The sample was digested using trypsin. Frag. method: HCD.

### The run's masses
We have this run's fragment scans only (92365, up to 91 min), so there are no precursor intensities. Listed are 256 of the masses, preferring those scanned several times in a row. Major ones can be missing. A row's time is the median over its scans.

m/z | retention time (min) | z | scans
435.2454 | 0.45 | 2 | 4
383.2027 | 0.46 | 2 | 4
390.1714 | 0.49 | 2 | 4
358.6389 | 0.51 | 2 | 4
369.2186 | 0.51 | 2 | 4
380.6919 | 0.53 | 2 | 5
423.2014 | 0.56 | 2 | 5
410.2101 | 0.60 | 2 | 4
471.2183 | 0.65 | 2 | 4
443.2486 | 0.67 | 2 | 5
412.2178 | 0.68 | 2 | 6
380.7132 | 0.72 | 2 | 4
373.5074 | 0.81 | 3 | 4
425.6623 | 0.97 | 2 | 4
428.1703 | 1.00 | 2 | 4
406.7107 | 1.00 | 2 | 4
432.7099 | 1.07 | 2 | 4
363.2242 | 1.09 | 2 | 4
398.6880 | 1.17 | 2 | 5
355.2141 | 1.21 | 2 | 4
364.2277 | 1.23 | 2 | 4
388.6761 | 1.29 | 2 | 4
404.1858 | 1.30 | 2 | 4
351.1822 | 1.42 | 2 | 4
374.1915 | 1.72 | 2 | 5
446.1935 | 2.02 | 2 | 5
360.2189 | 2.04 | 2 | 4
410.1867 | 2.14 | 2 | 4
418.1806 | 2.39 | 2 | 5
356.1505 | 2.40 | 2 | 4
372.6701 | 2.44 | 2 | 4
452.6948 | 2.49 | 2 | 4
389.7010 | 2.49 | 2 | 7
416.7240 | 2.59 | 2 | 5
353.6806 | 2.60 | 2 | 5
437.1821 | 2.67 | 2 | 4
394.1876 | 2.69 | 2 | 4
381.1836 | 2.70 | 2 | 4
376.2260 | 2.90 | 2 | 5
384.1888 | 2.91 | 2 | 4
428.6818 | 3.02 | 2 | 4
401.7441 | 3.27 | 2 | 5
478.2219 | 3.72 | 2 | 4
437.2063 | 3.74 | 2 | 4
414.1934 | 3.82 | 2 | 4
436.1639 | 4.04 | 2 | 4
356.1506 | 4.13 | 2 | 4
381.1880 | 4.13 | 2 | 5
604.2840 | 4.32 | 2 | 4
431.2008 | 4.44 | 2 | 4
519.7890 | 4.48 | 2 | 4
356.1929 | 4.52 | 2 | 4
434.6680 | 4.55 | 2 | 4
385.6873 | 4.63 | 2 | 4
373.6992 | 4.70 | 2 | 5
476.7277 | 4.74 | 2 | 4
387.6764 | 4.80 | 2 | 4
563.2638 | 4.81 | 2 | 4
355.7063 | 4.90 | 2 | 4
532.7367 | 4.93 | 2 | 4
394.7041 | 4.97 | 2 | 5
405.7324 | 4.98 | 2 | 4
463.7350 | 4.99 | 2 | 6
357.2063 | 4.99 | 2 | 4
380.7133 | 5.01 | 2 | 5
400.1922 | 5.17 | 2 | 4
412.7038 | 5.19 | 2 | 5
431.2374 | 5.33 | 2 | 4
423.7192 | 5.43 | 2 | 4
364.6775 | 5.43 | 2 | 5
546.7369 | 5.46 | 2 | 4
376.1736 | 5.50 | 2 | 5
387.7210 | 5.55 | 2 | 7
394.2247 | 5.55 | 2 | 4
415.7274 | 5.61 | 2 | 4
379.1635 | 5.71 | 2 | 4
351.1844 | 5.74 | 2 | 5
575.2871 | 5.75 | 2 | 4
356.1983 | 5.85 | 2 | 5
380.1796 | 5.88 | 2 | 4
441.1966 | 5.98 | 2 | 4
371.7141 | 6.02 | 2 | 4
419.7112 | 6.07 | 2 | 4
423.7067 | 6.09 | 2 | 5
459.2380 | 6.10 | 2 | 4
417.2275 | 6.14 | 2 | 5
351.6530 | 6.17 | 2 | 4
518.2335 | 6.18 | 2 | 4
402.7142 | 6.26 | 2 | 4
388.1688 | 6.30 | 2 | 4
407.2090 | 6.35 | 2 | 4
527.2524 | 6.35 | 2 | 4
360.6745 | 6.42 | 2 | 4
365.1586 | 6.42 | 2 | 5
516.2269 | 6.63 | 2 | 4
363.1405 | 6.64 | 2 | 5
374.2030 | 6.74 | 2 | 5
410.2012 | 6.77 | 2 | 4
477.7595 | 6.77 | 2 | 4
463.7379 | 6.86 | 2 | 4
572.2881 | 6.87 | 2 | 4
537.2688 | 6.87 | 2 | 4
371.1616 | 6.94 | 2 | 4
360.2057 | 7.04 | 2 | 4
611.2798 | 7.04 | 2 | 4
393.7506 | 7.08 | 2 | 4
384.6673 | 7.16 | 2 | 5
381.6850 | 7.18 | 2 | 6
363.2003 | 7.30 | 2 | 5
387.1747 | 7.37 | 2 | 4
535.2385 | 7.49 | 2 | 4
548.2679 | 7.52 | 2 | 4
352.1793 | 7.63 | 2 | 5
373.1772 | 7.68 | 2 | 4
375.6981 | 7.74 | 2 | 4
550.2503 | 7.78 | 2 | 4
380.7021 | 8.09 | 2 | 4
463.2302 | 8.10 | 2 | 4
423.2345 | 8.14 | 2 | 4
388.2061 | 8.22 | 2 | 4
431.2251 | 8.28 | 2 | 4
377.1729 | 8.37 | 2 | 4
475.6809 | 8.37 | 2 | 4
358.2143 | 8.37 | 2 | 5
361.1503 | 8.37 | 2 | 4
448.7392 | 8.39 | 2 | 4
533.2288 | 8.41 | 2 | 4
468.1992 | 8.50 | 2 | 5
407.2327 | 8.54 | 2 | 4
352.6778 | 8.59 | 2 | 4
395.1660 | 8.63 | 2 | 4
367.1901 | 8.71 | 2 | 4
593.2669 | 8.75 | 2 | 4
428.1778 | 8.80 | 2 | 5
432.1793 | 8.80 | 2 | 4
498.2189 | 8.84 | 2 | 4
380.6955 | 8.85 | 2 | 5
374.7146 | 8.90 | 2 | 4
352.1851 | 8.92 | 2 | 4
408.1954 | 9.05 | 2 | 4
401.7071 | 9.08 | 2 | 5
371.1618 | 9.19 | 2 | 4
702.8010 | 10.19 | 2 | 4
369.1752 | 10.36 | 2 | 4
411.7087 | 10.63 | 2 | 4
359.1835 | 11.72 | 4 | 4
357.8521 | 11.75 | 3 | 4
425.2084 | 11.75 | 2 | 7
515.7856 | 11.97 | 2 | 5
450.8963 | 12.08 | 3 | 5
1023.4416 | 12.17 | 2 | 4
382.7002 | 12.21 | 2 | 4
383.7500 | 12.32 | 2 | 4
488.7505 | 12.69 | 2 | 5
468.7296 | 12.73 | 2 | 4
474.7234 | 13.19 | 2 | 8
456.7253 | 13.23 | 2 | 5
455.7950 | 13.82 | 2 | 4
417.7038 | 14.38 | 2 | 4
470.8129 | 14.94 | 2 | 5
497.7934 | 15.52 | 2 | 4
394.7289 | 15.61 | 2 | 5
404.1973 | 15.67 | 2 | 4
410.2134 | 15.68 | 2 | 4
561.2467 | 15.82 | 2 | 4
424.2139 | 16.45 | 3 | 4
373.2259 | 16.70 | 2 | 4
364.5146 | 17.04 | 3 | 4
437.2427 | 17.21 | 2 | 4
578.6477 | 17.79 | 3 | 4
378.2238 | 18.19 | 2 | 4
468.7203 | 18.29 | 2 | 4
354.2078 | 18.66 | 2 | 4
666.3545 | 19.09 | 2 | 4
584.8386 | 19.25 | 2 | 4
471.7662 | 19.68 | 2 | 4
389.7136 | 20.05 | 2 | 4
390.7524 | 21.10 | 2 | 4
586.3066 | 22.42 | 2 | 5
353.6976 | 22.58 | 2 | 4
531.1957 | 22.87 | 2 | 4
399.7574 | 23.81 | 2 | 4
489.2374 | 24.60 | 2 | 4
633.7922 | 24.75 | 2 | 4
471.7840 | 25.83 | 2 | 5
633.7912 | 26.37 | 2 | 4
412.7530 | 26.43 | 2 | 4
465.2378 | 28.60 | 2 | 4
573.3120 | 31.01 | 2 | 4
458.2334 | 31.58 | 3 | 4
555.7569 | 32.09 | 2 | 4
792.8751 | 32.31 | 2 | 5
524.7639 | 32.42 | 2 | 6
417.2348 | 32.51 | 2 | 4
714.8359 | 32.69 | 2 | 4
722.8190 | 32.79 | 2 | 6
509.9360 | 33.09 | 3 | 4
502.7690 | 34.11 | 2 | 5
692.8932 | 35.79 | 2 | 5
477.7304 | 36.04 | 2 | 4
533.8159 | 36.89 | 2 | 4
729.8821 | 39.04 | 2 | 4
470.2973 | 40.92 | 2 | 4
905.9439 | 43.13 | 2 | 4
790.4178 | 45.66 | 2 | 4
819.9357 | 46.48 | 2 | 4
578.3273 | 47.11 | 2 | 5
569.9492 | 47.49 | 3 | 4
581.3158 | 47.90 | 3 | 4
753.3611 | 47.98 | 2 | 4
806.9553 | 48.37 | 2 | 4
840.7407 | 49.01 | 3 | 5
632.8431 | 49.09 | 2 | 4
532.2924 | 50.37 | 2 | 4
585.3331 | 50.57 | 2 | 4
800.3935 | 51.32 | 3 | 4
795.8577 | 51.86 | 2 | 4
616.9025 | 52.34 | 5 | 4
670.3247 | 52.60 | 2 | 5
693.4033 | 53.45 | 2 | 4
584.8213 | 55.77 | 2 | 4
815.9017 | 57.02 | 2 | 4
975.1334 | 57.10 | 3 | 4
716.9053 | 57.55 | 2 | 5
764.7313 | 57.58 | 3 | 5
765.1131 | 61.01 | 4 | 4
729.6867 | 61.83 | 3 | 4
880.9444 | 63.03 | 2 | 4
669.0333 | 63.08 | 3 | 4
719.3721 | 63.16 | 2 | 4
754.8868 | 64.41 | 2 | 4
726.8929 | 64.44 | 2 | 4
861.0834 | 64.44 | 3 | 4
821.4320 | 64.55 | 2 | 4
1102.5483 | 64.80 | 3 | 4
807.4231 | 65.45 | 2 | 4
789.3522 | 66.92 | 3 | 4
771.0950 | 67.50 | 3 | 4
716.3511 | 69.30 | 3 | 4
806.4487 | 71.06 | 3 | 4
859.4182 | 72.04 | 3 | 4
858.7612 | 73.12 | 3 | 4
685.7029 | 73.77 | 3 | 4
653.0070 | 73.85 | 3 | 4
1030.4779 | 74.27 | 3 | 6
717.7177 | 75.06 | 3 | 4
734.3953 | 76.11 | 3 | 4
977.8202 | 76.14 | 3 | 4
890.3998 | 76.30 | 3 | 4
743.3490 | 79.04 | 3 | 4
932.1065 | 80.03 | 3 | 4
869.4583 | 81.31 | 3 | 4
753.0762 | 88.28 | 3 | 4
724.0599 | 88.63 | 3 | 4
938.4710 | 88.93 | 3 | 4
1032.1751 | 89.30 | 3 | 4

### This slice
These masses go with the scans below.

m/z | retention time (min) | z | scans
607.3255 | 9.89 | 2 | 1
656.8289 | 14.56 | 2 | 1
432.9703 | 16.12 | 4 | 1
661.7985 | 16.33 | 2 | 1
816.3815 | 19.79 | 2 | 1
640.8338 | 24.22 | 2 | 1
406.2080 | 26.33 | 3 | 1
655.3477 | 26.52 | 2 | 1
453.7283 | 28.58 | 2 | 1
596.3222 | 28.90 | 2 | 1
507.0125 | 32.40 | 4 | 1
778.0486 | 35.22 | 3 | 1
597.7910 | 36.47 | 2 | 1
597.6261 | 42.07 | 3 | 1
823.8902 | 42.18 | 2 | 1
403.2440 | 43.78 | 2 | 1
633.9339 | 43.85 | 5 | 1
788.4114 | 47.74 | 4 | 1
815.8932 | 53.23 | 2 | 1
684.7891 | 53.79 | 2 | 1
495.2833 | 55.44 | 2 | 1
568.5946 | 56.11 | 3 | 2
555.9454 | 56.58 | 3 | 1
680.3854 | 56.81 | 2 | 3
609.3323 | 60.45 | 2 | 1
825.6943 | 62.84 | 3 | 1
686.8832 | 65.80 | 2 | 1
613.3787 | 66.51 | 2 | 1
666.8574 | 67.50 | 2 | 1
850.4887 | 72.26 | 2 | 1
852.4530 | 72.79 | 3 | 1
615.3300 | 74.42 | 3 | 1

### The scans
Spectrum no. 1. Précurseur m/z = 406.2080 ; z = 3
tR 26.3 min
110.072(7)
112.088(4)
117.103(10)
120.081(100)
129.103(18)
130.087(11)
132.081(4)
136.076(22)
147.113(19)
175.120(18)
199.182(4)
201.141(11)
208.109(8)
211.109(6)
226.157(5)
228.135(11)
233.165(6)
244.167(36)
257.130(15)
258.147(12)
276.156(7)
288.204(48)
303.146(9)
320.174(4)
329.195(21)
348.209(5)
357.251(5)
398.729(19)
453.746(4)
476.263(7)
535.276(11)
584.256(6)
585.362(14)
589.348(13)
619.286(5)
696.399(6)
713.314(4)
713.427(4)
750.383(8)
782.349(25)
Candidate: FYRPSYDIR
Match confidence: 0.99
Assignments: imm. R-17 = 112.088, imm. F = 120.081, imm. Y = 136.076, y1 = 175.120, y2 = 288.204, y7^2 = 453.746, y8^2 = 535.276, y6 = 750.383

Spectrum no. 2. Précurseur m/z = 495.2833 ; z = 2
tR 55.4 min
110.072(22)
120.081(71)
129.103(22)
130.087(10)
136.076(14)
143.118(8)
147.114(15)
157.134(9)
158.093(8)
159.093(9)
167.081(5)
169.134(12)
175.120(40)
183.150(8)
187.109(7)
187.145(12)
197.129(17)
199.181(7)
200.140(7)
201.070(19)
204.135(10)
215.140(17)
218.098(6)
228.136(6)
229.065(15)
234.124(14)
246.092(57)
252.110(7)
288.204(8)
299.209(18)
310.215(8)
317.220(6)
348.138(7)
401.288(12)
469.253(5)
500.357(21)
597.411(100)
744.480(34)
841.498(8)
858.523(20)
Candidate: MNFPVLLR
Match confidence: 0.99
Assignments: imm. F = 120.081, y1-17 = 158.093, internal PV-28 = 169.134, y1 = 175.120, internal PV = 197.129, a2 = 218.098, b2-17 = 229.065, b2 = 246.092, y2 = 288.204, y5^2 = 299.209, internal PVL = 310.215, y3 = 401.288, y4 = 500.357, y5 = 597.411, y6 = 744.480, y7-17 = 841.498, y7 = 858.523

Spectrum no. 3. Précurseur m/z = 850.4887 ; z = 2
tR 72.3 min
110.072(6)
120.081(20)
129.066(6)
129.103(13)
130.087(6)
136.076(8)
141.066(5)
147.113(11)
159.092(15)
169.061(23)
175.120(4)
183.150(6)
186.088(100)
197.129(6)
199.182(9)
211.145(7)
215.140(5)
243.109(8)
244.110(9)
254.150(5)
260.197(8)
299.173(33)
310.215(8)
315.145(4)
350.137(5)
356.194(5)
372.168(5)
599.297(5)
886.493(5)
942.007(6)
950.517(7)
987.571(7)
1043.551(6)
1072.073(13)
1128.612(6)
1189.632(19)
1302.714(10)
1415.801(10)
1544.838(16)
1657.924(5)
Candidate: LPVLIDNGDVLVFASK
Match confidence: 0.60
Assignments: imm. F = 120.081, y1-18 = 129.103, y1-17 = 130.087, y1 = 147.113, a2 = 183.150, b2 = 211.145, b3 = 310.215

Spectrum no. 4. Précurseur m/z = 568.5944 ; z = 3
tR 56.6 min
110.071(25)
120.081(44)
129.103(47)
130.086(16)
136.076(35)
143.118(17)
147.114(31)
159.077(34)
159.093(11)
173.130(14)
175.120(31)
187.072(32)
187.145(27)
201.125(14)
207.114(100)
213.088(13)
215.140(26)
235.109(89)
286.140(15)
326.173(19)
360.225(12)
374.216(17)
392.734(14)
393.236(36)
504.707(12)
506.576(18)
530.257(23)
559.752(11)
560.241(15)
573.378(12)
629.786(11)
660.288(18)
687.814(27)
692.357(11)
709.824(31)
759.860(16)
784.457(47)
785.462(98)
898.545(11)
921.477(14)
Candidate: DAVVTVPAYFNDAQR with a calcium ion in place of two protons (+37.947 Da) (unlocalised)
Match confidence: 0.40
Assignments: imm. F = 120.081, imm. Y = 136.076, a2 = 159.077, y1 = 175.120, b2 = 187.072, b3 = 286.140, y3 = 374.216, y13^3 = 506.576, y14^3 = 530.257, y11^2 = 660.288, y12^2 = 709.824

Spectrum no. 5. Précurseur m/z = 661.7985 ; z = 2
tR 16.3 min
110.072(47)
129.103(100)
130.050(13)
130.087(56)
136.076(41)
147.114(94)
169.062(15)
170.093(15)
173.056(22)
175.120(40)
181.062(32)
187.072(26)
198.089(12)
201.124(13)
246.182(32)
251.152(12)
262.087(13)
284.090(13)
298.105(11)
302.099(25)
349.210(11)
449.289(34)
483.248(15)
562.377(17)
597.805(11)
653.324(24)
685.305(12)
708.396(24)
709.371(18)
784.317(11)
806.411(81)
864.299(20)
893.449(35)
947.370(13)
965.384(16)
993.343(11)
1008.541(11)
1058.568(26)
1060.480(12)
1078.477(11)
Candidate: DGEQSPGATMTTK
Match confidence: 0.99
Assignments: y1-18 = 129.103, y1-17 = 130.087, y1 = 147.114, b2 = 173.056, b3-18 = 284.090, b3 = 302.099, y3 = 349.210, y8 = 806.411, y9 = 893.449

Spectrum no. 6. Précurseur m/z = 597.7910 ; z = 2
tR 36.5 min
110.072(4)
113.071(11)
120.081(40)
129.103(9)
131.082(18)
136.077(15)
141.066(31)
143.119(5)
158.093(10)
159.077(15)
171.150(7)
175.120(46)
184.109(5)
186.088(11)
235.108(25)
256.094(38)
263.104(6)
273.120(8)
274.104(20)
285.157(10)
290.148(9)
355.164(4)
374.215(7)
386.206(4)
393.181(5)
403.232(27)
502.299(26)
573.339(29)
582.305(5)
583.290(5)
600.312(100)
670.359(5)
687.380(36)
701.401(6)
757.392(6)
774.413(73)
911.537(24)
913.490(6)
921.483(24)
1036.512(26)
Candidate: GTDFSNAVLDR
Match confidence: 0.99
Assignments: imm. F = 120.081, a2 = 131.082, b2-18 = 141.066, y1-17 = 158.093, b2 = 159.077, y1 = 175.120, internal NA = 186.088, internal FS = 235.108, b3-18 = 256.094, internal DF = 263.104, y2-17 = 273.120, b3 = 274.104, internal NAV = 285.157, y2 = 290.148, y3-17 = 386.206, y3 = 403.232, y4 = 502.299, y5 = 573.339, y6-17 = 670.359, y6 = 687.380, y7-17 = 757.392, y7 = 774.413, y8 = 921.483, y9 = 1036.512

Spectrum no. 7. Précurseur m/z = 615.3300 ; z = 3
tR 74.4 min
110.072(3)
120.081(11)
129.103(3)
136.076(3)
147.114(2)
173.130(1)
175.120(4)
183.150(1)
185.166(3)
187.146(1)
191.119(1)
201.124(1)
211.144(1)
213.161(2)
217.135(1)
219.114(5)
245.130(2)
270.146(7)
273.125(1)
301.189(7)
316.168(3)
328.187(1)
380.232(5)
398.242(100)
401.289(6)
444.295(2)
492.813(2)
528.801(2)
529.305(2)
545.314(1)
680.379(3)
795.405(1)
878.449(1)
Candidate: LVNPFFAFLDPEVAHK
Match confidence: 0.90
Assignments: imm. H = 110.072, imm. F = 120.081, y1-18 = 129.103, y1 = 147.114, a2 = 185.166, b2 = 213.161, y6 = 680.379, y7 = 795.405

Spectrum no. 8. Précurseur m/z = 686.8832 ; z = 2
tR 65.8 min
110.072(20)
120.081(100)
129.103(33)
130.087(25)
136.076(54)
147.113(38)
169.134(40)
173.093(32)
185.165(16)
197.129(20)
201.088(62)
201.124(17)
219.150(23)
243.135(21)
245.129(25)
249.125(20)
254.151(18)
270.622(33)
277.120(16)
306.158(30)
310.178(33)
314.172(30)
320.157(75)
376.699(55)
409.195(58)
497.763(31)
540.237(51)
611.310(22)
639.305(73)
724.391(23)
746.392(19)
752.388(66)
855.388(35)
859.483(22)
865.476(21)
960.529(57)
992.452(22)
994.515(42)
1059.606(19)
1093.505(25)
Candidate: EALVTLEEDLLK
Match confidence: 0.99
Assignments: y1-18 = 129.103, y1-17 = 130.087, y1 = 147.113, a2 = 173.093, b2 = 201.088, b3 = 314.172, y6 = 746.392, y7 = 859.483, y8 = 960.529, y9 = 1059.606
Apparently also in the isolation window: RDHMVLLEFVTAAGITHGMDELYK [z=4] - y2 = 310.178, b3 = 409.195, b4 = 540.237, b5 = 639.305, b6 = 752.388, b7 = 865.476, y8 = 992.452, b8 = 994.515, y9 = 1093.505

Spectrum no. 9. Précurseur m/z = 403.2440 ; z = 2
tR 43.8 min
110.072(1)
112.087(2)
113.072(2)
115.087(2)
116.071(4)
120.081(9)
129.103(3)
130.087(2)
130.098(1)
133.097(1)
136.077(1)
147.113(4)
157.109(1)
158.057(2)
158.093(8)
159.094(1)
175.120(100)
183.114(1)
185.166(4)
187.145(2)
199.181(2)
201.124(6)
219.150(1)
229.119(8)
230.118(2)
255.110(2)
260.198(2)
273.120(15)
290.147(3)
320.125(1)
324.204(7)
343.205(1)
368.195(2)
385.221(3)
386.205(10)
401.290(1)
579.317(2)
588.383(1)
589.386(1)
Candidate: unknown

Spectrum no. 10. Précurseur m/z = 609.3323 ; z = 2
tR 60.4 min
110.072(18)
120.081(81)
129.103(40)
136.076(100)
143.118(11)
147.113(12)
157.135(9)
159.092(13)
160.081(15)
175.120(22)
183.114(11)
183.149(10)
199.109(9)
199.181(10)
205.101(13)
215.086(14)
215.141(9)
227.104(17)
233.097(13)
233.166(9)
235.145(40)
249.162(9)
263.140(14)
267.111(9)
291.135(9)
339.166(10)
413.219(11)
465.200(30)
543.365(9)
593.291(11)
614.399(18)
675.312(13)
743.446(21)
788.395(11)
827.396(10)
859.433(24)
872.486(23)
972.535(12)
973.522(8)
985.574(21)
Candidate: MTLEEALAIAR
Match confidence: 0.99
Assignments: y1 = 175.120, a2 = 205.101, b2-18 = 215.086, b2 = 233.097, y5 = 543.365, y6 = 614.399, b6 = 675.312, y7 = 743.446, b7 = 788.395, b8 = 859.433, y8 = 872.486, y9 = 985.574

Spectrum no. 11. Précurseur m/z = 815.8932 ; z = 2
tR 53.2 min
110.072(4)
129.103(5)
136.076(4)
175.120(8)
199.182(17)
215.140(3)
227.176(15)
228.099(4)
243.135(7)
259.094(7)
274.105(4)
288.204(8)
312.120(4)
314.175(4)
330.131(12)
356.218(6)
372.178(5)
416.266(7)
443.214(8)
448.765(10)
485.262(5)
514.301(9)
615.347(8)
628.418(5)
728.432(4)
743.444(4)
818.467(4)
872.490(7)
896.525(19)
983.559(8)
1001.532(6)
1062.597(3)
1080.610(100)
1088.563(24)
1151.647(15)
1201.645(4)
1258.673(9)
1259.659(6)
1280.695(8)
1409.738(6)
Candidate: GFGFVTMSTVQEAEK
Match confidence: 0.60
Other contenders: YGDHTSTITEAHIGK with an M+1 precursor (confidence 0.05)
Different peptides fit this precursor.
Assignments, taking the likeliest candidate: y1-18 = 129.103

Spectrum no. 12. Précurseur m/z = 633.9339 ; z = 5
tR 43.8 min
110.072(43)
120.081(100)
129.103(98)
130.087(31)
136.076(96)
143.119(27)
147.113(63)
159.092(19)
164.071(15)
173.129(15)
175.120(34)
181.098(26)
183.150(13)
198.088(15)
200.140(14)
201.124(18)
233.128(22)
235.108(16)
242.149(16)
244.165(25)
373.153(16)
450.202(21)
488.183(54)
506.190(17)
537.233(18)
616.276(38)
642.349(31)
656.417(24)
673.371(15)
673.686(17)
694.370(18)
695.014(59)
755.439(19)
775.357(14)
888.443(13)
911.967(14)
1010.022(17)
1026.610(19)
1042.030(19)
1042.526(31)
Candidate: KAEEALLASGLPYTIVRPGGM(ox)ERPTDSYK
Match confidence: 0.60
Assignments: y1-18 = 129.103, y1-17 = 130.087, imm. Y = 136.076, y1 = 147.113, b2 = 200.140, internal PGGM(ox)E = 488.183, b6 = 642.349, y18^3 = 695.014, b7 = 755.439, y16^2 = 911.967, y18-64^2 = 1010.022, y18^2 = 1042.030, y18^2 iso1 = 1042.526

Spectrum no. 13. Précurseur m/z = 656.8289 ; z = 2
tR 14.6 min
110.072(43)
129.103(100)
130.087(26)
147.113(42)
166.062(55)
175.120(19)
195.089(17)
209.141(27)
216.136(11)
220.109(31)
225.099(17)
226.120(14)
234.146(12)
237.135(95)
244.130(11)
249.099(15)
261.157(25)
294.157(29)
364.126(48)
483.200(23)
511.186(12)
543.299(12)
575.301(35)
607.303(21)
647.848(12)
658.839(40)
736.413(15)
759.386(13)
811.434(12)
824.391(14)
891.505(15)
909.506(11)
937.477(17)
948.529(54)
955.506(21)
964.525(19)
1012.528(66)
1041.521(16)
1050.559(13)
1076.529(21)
Candidate: VHGPVM(ox)SPAVM(ox)R
Match confidence: 0.90
Assignments: imm. H = 110.072, y1 = 175.120, a2 = 209.141, b2 = 237.135, b3 = 294.157, y11-64^2 = 575.301, y11^2 = 607.303, y7-64 = 759.386, y9-64 = 955.506, y10-64 = 1012.528, y10 = 1076.529

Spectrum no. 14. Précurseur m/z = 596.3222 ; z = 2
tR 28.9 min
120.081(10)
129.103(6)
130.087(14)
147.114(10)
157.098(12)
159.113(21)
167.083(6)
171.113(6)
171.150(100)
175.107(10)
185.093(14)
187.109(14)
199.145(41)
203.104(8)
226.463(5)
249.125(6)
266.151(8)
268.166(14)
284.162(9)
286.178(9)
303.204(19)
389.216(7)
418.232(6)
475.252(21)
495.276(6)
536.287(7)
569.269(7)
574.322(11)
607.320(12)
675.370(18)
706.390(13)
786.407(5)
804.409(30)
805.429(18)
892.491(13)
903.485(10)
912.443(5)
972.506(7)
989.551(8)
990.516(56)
Candidate: TTPSVVAFNQK
Match confidence: 0.99
Assignments: imm. F = 120.081, y1-18 = 129.103, y1-17 = 130.087, y1 = 147.114, a2 = 175.107, b2-18 = 185.093, b2 = 203.104, internal PSV-18 = 266.151, internal PSV = 284.162, y3 = 389.216, y9^2 = 495.276, y4 = 536.287, y5 = 607.320, y6 = 706.390, y8 = 892.491, y9-17 = 972.506, y9 = 989.551
Apparently also in the isolation window: VVSVETVGDGVK [z=2] - b2 = 199.145, b3 = 286.178, y3 = 303.204, y4 = 418.232, y5 = 475.252, y6 = 574.322, y7 = 675.370, y8 = 804.409, y9 = 903.485, y10 = 990.516

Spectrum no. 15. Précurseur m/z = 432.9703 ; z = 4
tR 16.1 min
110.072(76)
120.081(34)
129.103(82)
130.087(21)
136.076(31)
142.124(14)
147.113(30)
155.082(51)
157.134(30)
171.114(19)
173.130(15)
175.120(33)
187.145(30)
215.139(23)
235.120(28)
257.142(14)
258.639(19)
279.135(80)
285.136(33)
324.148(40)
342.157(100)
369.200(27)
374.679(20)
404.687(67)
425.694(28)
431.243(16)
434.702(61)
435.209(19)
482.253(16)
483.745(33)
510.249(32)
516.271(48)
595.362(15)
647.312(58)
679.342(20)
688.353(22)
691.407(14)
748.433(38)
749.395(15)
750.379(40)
Candidate: HFGPAPGVPHSHTKPY
Match confidence: 0.85
Assignments: imm. H = 110.072, imm. F = 120.081, imm. Y = 136.076, a2 = 257.142, y2 = 279.135, b2 = 285.136, b3-18 = 324.148, b3 = 342.157, y14^3 = 482.253, y8^2 = 483.745, b5 = 510.249, internal PHSHTK = 688.353

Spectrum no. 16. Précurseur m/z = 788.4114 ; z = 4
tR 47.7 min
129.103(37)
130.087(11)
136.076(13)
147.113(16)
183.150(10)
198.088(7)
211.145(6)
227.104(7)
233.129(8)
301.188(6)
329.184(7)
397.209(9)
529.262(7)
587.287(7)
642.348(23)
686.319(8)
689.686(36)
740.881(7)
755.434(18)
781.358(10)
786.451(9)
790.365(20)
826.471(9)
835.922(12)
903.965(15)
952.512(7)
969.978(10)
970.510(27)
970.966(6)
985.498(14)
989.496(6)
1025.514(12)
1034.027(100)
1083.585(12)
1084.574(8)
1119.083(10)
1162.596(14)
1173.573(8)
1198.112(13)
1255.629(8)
Candidate: KAEEALLASGLPYTIVRPGGMERPTDSYK with an M+1 precursor
Match confidence: 0.90
Assignments: y1-18 = 129.103, y1-17 = 130.087, imm. Y = 136.076, y1 = 147.113, internal LP-28 = 183.150, internal LP = 211.145, a3 = 301.188, b3 = 329.184, y3 = 397.209, b5 = 529.262, b6 = 642.348, y18^3 = 689.686, b7 = 755.434, b8 = 826.471, y16^2 = 903.965, b10-18 = 952.512, y17^2 = 985.498, y18-17^2 = 1025.514, y18^2 = 1034.027, y20^2 = 1119.083, y21^2 = 1162.596, y22^2 = 1198.112

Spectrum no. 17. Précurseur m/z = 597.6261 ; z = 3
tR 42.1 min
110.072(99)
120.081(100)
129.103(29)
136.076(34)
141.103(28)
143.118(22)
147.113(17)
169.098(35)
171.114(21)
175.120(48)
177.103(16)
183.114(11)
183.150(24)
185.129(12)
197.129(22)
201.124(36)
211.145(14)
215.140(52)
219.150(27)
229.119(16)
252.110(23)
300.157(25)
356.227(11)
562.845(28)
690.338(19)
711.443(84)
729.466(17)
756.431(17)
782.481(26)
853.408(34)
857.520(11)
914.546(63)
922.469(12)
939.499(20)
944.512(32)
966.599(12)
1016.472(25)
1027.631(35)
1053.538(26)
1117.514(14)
Candidate: EILGFNTYYEEEKR
Match confidence: 0.90
Assignments: imm. F = 120.081, imm. Y = 136.076, y1 = 175.120, a2 = 215.140, y5 = 690.338, y6 = 853.408, y7 = 1016.472, y8 = 1117.514
Apparently also in the isolation window: APLGQNTLLLR [z=2] - b2 = 169.098, y6 = 729.466, y7 = 857.520, y8 = 914.546, y9 = 1027.631

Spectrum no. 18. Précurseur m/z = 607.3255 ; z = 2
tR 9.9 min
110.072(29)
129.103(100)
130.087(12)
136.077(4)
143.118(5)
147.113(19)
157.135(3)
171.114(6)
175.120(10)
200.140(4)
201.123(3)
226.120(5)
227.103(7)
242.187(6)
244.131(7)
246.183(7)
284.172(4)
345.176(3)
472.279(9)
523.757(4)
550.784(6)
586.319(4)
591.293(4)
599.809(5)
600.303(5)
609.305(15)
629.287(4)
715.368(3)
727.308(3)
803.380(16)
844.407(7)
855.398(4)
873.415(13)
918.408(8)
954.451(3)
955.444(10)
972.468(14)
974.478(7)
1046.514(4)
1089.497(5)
Candidate: LKQEENPEVK
Match confidence: 0.99
Assignments: y1-18 = 129.103, y1-17 = 130.087, y1 = 147.113, b2 = 242.187, y2 = 246.183, y4 = 472.279, y9^2 = 550.784, y5 = 586.319, y6 = 715.368, y7 = 844.407, y8-18 = 954.451, y8-17 = 955.444, y8 = 972.468

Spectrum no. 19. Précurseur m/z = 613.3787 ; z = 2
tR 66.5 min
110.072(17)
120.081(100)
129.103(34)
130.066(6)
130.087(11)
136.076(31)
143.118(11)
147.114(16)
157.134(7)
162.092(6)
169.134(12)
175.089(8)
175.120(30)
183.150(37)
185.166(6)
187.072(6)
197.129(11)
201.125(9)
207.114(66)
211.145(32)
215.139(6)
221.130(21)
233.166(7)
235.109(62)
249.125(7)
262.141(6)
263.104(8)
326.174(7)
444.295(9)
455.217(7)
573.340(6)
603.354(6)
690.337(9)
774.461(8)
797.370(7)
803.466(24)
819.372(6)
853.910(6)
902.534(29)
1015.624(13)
Candidate: IPIVSITDLVR
Match confidence: 0.99
Assignments: y1 = 175.120, a2 = 183.150, b2 = 211.145, y5 = 603.354, y7 = 803.466, y8 = 902.534, y9 = 1015.624

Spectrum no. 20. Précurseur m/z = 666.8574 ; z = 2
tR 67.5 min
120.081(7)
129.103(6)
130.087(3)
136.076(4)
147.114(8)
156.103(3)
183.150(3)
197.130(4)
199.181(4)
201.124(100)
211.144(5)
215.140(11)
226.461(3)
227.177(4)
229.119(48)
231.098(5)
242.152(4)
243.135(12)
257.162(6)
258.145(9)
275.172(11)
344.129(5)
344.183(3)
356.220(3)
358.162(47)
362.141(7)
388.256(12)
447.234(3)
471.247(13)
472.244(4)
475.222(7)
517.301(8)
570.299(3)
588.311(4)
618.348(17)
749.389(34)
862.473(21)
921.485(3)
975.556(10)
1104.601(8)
Candidate: DIELIMTELQK
Match confidence: 0.99
Assignments: y1-18 = 129.103, y1-17 = 130.087, y1 = 147.114, internal LI-28 = 199.181, a2 = 201.124, internal IE-28 = 215.140, internal LI = 227.177, b2 = 229.119, internal TE = 231.098, internal LQ = 242.152, internal IE = 243.135, y2-18 = 257.162, y2-17 = 258.145, y2 = 275.172, internal MTE-18 = 344.129, internal TEL = 344.183, internal IEL = 356.220, b3 = 358.162, internal MTE = 362.141, y3 = 388.256, b4 = 471.247, internal TELQ = 472.244, internal IMTE = 475.222, y4 = 517.301, y5 = 618.348, y6 = 749.389, y7 = 862.473, y8 = 975.556, y9 = 1104.601

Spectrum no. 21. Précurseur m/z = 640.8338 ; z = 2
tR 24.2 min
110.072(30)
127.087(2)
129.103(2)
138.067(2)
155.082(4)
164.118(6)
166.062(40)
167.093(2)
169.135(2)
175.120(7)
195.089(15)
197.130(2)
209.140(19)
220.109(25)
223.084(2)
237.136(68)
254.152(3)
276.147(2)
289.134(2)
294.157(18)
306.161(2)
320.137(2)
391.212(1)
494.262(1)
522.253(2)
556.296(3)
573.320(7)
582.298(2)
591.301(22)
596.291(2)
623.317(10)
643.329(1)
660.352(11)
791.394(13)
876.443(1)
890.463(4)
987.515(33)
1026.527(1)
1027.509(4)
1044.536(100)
Relative to scan 13, this peptide measures about 31.99 Da lighter. Recurring here: scan 13's b2, b3 and y1. Moved by the same mass, divided by the ion's charge: scan 13's y10 to 1044.536, y11^2 to 591.301.
Candidate: VHGPVMSPAVMR
Match confidence: 0.99
Assignments: imm. H = 110.072, internal GP-28 = 127.087, internal GP = 155.082, internal HG-28 = 167.093, internal PV-28 = 169.135, y1 = 175.120, internal HG = 195.089, internal PV = 197.130, a2 = 209.140, b2 = 237.136, internal GPV = 254.152, b3-18 = 276.147, y2-17 = 289.134, b3 = 294.157, y2 = 306.161, b4 = 391.212, y9^2 = 494.262, y5-17 = 556.296, y5 = 573.320, y11-18^2 = 582.298, y11^2 = 591.301, y6-17 = 643.329, y6 = 660.352, y7 = 791.394, b9 = 876.443, y8 = 890.463, y9 = 987.515, y10-18 = 1026.527, y10-17 = 1027.509, y10 = 1044.536

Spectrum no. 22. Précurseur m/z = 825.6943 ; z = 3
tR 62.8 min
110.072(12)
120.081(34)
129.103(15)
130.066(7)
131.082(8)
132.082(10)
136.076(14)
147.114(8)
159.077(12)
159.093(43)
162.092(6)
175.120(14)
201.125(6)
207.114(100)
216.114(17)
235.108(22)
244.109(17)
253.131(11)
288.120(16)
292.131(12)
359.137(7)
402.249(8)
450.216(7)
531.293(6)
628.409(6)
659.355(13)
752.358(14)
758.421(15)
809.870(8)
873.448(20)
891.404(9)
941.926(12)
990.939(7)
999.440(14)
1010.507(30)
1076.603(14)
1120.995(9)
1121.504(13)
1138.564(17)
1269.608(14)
Candidate: SFGWDTYDSFMQHDVQELNR
Match confidence: 0.99
Assignments: imm. H = 110.072, imm. F = 120.081, imm. Y = 136.076, imm. W = 159.093, y1 = 175.120, a2 = 207.114, internal GW-28 = 216.114, b2 = 235.108, internal GW = 244.109, b3 = 292.131, internal GWD = 359.137, y3 = 402.249, y4 = 531.293, y5 = 659.355, y12^2 = 752.358, y6 = 758.421, y13^2 = 809.870, y7 = 873.448, y14^2 = 891.404, y15^2 = 941.926, y16^2 = 999.440, y8 = 1010.507, y18^2 = 1120.995, y18^2 iso1 = 1121.504, y9 = 1138.564, y10 = 1269.608

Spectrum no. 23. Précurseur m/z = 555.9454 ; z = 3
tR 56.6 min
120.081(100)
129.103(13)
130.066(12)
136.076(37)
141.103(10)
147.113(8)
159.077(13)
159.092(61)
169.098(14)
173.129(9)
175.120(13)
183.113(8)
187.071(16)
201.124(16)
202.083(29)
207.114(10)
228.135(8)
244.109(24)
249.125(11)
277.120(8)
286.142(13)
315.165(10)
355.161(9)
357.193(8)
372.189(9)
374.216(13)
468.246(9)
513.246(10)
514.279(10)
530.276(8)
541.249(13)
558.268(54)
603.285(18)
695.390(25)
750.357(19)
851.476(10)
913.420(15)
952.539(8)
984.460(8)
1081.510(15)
Candidate: DAVVTVPAYFNDAQR
Match confidence: 0.99
Assignments: imm. F = 120.081, imm. Y = 136.076, internal PA-28 = 141.103, a2 = 159.077, internal PA = 169.098, internal VT-28 = 173.129, y1 = 175.120, internal VT-18 = 183.113, b2 = 187.071, internal VT = 201.124, b3 = 286.142, y3-17 = 357.193, y3 = 374.216, b5-18 = 468.246, y5 = 603.285, y6 = 750.357, y7 = 913.420, y8 = 984.460, y9 = 1081.510

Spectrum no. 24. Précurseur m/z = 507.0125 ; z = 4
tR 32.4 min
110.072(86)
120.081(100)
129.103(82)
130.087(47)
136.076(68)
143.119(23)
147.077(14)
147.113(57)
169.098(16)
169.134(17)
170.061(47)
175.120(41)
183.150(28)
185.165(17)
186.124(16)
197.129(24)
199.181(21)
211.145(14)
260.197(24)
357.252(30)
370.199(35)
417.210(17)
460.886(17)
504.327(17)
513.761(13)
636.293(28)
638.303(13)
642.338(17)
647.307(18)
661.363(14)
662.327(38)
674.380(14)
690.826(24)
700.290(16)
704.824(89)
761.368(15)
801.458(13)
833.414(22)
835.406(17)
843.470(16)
Candidate: DSRPEDFNRPGHIFPLK
Match confidence: 0.90
Assignments: imm. H = 110.072, imm. F = 120.081, y1-18 = 129.103, y1-17 = 130.087, y1 = 147.113, internal PL-28 = 183.150, internal PL = 211.145, y2 = 260.197, y3 = 357.252, y4 = 504.327, b11^2 = 636.293, b6 = 700.290, b12^2 = 704.824, b13^2 = 761.368

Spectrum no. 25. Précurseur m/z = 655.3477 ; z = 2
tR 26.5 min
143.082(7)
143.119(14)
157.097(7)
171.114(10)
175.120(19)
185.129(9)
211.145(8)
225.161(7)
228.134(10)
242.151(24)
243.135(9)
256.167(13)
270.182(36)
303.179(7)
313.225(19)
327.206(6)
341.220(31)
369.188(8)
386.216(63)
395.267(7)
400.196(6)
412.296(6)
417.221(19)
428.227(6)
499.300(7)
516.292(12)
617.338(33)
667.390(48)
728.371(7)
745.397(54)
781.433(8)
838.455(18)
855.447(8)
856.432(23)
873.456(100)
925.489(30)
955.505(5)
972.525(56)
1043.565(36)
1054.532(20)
Candidate: AALESGNPAIPNR
Match confidence: 0.99
Assignments: b2 = 143.082, y1 = 175.120, b3 = 256.167, y3-17 = 369.188, y3 = 386.216, y4 = 499.300, y6 = 667.390, y7 = 781.433, y8 = 838.455, y9 = 925.489, y10 = 1054.532

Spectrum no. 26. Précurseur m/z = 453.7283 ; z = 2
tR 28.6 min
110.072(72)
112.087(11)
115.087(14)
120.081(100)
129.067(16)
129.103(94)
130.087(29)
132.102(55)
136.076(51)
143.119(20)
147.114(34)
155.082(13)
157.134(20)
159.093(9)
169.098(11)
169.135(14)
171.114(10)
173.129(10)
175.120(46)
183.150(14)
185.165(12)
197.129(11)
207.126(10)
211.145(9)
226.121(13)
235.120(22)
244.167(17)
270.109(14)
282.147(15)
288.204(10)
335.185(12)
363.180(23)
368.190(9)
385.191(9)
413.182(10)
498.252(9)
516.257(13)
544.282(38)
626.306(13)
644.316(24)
Candidate: GAPHPPSML
Match confidence: 0.98
Assignments: imm. H = 110.072, b2 = 129.067, y1 = 132.102, b3 = 226.121, internal PPS = 282.147, a4 = 335.185, b4 = 363.180, internal PHPPS = 516.257, y5 = 544.282, b7-18 = 626.306, b7 = 644.316

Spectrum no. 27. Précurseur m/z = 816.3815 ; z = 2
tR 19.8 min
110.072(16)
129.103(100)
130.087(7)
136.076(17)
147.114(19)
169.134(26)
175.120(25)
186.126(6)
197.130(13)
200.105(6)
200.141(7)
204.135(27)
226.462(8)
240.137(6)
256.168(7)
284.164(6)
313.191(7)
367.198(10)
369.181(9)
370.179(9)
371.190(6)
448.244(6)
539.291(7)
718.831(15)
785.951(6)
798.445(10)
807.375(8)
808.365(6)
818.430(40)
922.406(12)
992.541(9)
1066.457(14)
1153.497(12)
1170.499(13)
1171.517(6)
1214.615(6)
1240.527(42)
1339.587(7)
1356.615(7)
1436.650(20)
Candidate: KFSVSGEGEGDATYGK
Match confidence: 0.90
Assignments: y1-18 = 129.103, y1-17 = 130.087, imm. Y = 136.076, y1 = 147.114, y2-18 = 186.126, y2 = 204.135, y3 = 367.198, y5 = 539.291, precursor-18^2 = 807.375, y12 = 1170.499, y14-17 = 1339.587, y14 = 1356.615

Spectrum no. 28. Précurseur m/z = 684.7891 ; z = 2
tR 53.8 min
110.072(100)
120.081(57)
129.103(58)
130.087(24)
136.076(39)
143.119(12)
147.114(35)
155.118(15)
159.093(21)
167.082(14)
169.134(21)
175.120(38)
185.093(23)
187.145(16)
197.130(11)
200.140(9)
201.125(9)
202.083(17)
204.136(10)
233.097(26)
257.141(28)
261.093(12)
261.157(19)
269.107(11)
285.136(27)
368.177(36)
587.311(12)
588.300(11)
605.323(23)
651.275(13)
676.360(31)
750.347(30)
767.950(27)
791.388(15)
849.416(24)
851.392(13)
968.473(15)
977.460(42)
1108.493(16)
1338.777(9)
Candidate: EMMGEDAPFWR
Match confidence: 0.99
Assignments: imm. F = 120.081, imm. W = 159.093, y1 = 175.120, a2 = 233.097, b2 = 261.093, y4-18 = 587.311, y4-17 = 588.300, y4 = 605.323, y5 = 676.360, y6 = 791.388, y8 = 977.460, y9 = 1108.493

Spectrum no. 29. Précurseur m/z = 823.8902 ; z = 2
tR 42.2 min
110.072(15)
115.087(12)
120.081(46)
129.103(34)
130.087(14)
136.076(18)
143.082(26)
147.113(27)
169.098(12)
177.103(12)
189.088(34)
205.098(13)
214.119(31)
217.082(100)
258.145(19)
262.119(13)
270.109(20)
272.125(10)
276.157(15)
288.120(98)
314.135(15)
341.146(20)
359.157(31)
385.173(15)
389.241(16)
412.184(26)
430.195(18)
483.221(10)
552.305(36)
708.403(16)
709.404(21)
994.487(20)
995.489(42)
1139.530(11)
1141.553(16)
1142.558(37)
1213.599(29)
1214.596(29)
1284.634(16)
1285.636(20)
Candidate: GFGFVTM(ox)STVQEAEK
Match confidence: 0.90
Assignments: imm. F = 120.081, y1-18 = 129.103, y1-17 = 130.087, y1 = 147.113, a2 = 177.103, b2 = 205.098, y2-18 = 258.145, b3 = 262.119, y2 = 276.157, y10 = 1139.530

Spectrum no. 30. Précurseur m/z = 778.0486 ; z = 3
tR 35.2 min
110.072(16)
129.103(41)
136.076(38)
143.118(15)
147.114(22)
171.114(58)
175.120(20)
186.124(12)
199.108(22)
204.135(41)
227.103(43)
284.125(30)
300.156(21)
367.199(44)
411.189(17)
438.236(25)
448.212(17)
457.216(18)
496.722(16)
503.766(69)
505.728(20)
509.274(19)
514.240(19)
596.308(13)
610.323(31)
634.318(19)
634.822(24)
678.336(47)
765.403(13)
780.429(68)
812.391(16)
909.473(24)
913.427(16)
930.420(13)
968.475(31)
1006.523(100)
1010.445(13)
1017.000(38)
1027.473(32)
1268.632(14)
Candidate: LGEPPTDGKTDTNPEGLTAAYGK
Match confidence: 0.99
Assignments: y1-18 = 129.103, imm. Y = 136.076, a2 = 143.118, y1 = 147.114, b2 = 171.114, y2-18 = 186.124, internal PT = 199.108, y2 = 204.135, internal EP = 227.103, internal GEP = 284.125, b3 = 300.156, y3 = 367.199, internal PPTD = 411.189, y4 = 438.236, y10^2 = 503.766, y5 = 509.274, internal PPTDGK = 596.308, y6 = 610.323, y20^3 = 678.336, y8 = 780.429, y9 = 909.473, y19^2 = 968.475, y10 = 1006.523, y20^2 = 1017.000

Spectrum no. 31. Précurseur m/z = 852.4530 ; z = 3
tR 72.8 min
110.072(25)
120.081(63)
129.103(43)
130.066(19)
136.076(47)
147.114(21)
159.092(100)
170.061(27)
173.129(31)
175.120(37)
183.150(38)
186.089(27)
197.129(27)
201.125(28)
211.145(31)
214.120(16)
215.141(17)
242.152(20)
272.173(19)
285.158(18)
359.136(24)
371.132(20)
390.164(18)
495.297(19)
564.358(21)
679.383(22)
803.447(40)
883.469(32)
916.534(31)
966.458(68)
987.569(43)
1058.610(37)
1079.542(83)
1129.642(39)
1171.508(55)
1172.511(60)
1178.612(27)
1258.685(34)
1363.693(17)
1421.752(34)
Candidate: AAVSALQNQPIVNAVIDGDDIIYR
Match confidence: 0.90
Assignments: imm. Y = 136.076, y1 = 175.120, b3 = 242.152, internal VNA = 285.158, b6-18 = 495.297, y4 = 564.358, y5 = 679.383, b9 = 883.469, y8 = 966.458, y9 = 1079.542, y10 = 1178.612, y12 = 1363.693
Apparently also in the isolation window: WPYEAAALAFEAIPR [z=2] - y2 = 272.173, y7 = 803.447, y8 = 916.534, y9 = 987.569, y10 = 1058.610, y11 = 1129.642, y12 = 1258.685, y13 = 1421.752

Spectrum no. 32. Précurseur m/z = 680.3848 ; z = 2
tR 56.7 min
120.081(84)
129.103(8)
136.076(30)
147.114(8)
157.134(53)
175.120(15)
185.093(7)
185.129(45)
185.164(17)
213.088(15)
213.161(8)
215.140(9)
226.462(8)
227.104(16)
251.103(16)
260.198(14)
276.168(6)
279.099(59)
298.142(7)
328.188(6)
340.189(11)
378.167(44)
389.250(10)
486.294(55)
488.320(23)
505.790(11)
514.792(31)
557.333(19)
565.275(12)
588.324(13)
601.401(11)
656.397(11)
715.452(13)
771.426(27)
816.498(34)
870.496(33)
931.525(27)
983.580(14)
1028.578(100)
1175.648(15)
Candidate: AIFPDTNIVITR
Match confidence: 0.99
Assignments: imm. F = 120.081, a2 = 157.134, y1 = 175.120, internal PD-28 = 185.093, b2 = 185.129, internal IV-28 = 185.164, internal PD = 213.088, internal IV = 213.161, internal IT = 215.140, y2 = 276.168, y3 = 389.250, y4 = 488.320, y9-18^2 = 505.790, y9^2 = 514.792, y10^2 = 588.324, y5 = 601.401, y6 = 715.452, y7 = 816.498, y8 = 931.525, y9 = 1028.578, y10 = 1175.648

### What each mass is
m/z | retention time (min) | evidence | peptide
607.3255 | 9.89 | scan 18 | LKQEENPEVK
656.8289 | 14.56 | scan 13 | VHGPVM(ox)SPAVM(ox)R
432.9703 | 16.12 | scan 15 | HFGPAPGVPHSHTKPY
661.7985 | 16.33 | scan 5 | DGEQSPGATMTTK
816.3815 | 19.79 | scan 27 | KFSVSGEGEGDATYGK
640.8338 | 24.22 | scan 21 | VHGPVMSPAVMR
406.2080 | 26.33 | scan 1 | FYRPSYDIR
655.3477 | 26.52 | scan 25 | AALESGNPAIPNR
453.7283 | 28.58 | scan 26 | GAPHPPSML
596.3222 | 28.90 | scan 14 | TTPSVVAFNQK
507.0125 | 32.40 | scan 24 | DSRPEDFNRPGHIFPLK
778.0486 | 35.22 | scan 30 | LGEPPTDGKTDTNPEGLTAAYGK
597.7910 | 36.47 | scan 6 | GTDFSNAVLDR
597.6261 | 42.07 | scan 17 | EILGFNTYYEEEKR
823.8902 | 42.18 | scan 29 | GFGFVTM(ox)STVQEAEK
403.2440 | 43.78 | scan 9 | unlabelled
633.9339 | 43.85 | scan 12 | KAEEALLASGLPYTIVRPGGM(ox)ERPTDSYK (uncertain)
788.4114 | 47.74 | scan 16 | KAEEALLASGLPYTIVRPGGMERPTDSYK with an M+1 precursor
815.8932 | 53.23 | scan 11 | GFGFVTMSTVQEAEK (uncertain)
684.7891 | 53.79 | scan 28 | EMMGEDAPFWR
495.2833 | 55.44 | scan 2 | MNFPVLLR
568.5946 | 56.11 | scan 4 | DAVVTVPAYFNDAQR with a calcium ion in place of two protons (+37.947 Da); the site is not settled (only a guess)
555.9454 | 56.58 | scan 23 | DAVVTVPAYFNDAQR
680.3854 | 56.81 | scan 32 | AIFPDTNIVITR
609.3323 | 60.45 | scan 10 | MTLEEALAIAR
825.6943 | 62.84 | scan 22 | SFGWDTYDSFMQHDVQELNR
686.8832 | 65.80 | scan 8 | EALVTLEEDLLK
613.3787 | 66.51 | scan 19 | IPIVSITDLVR
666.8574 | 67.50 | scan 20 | DIELIMTELQK
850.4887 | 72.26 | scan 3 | LPVLIDNGDVLVFASK (uncertain)
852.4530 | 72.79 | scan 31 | AAVSALQNQPIVNAVIDGDDIIYR
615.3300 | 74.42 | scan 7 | LVNPFFAFLDPEVAHK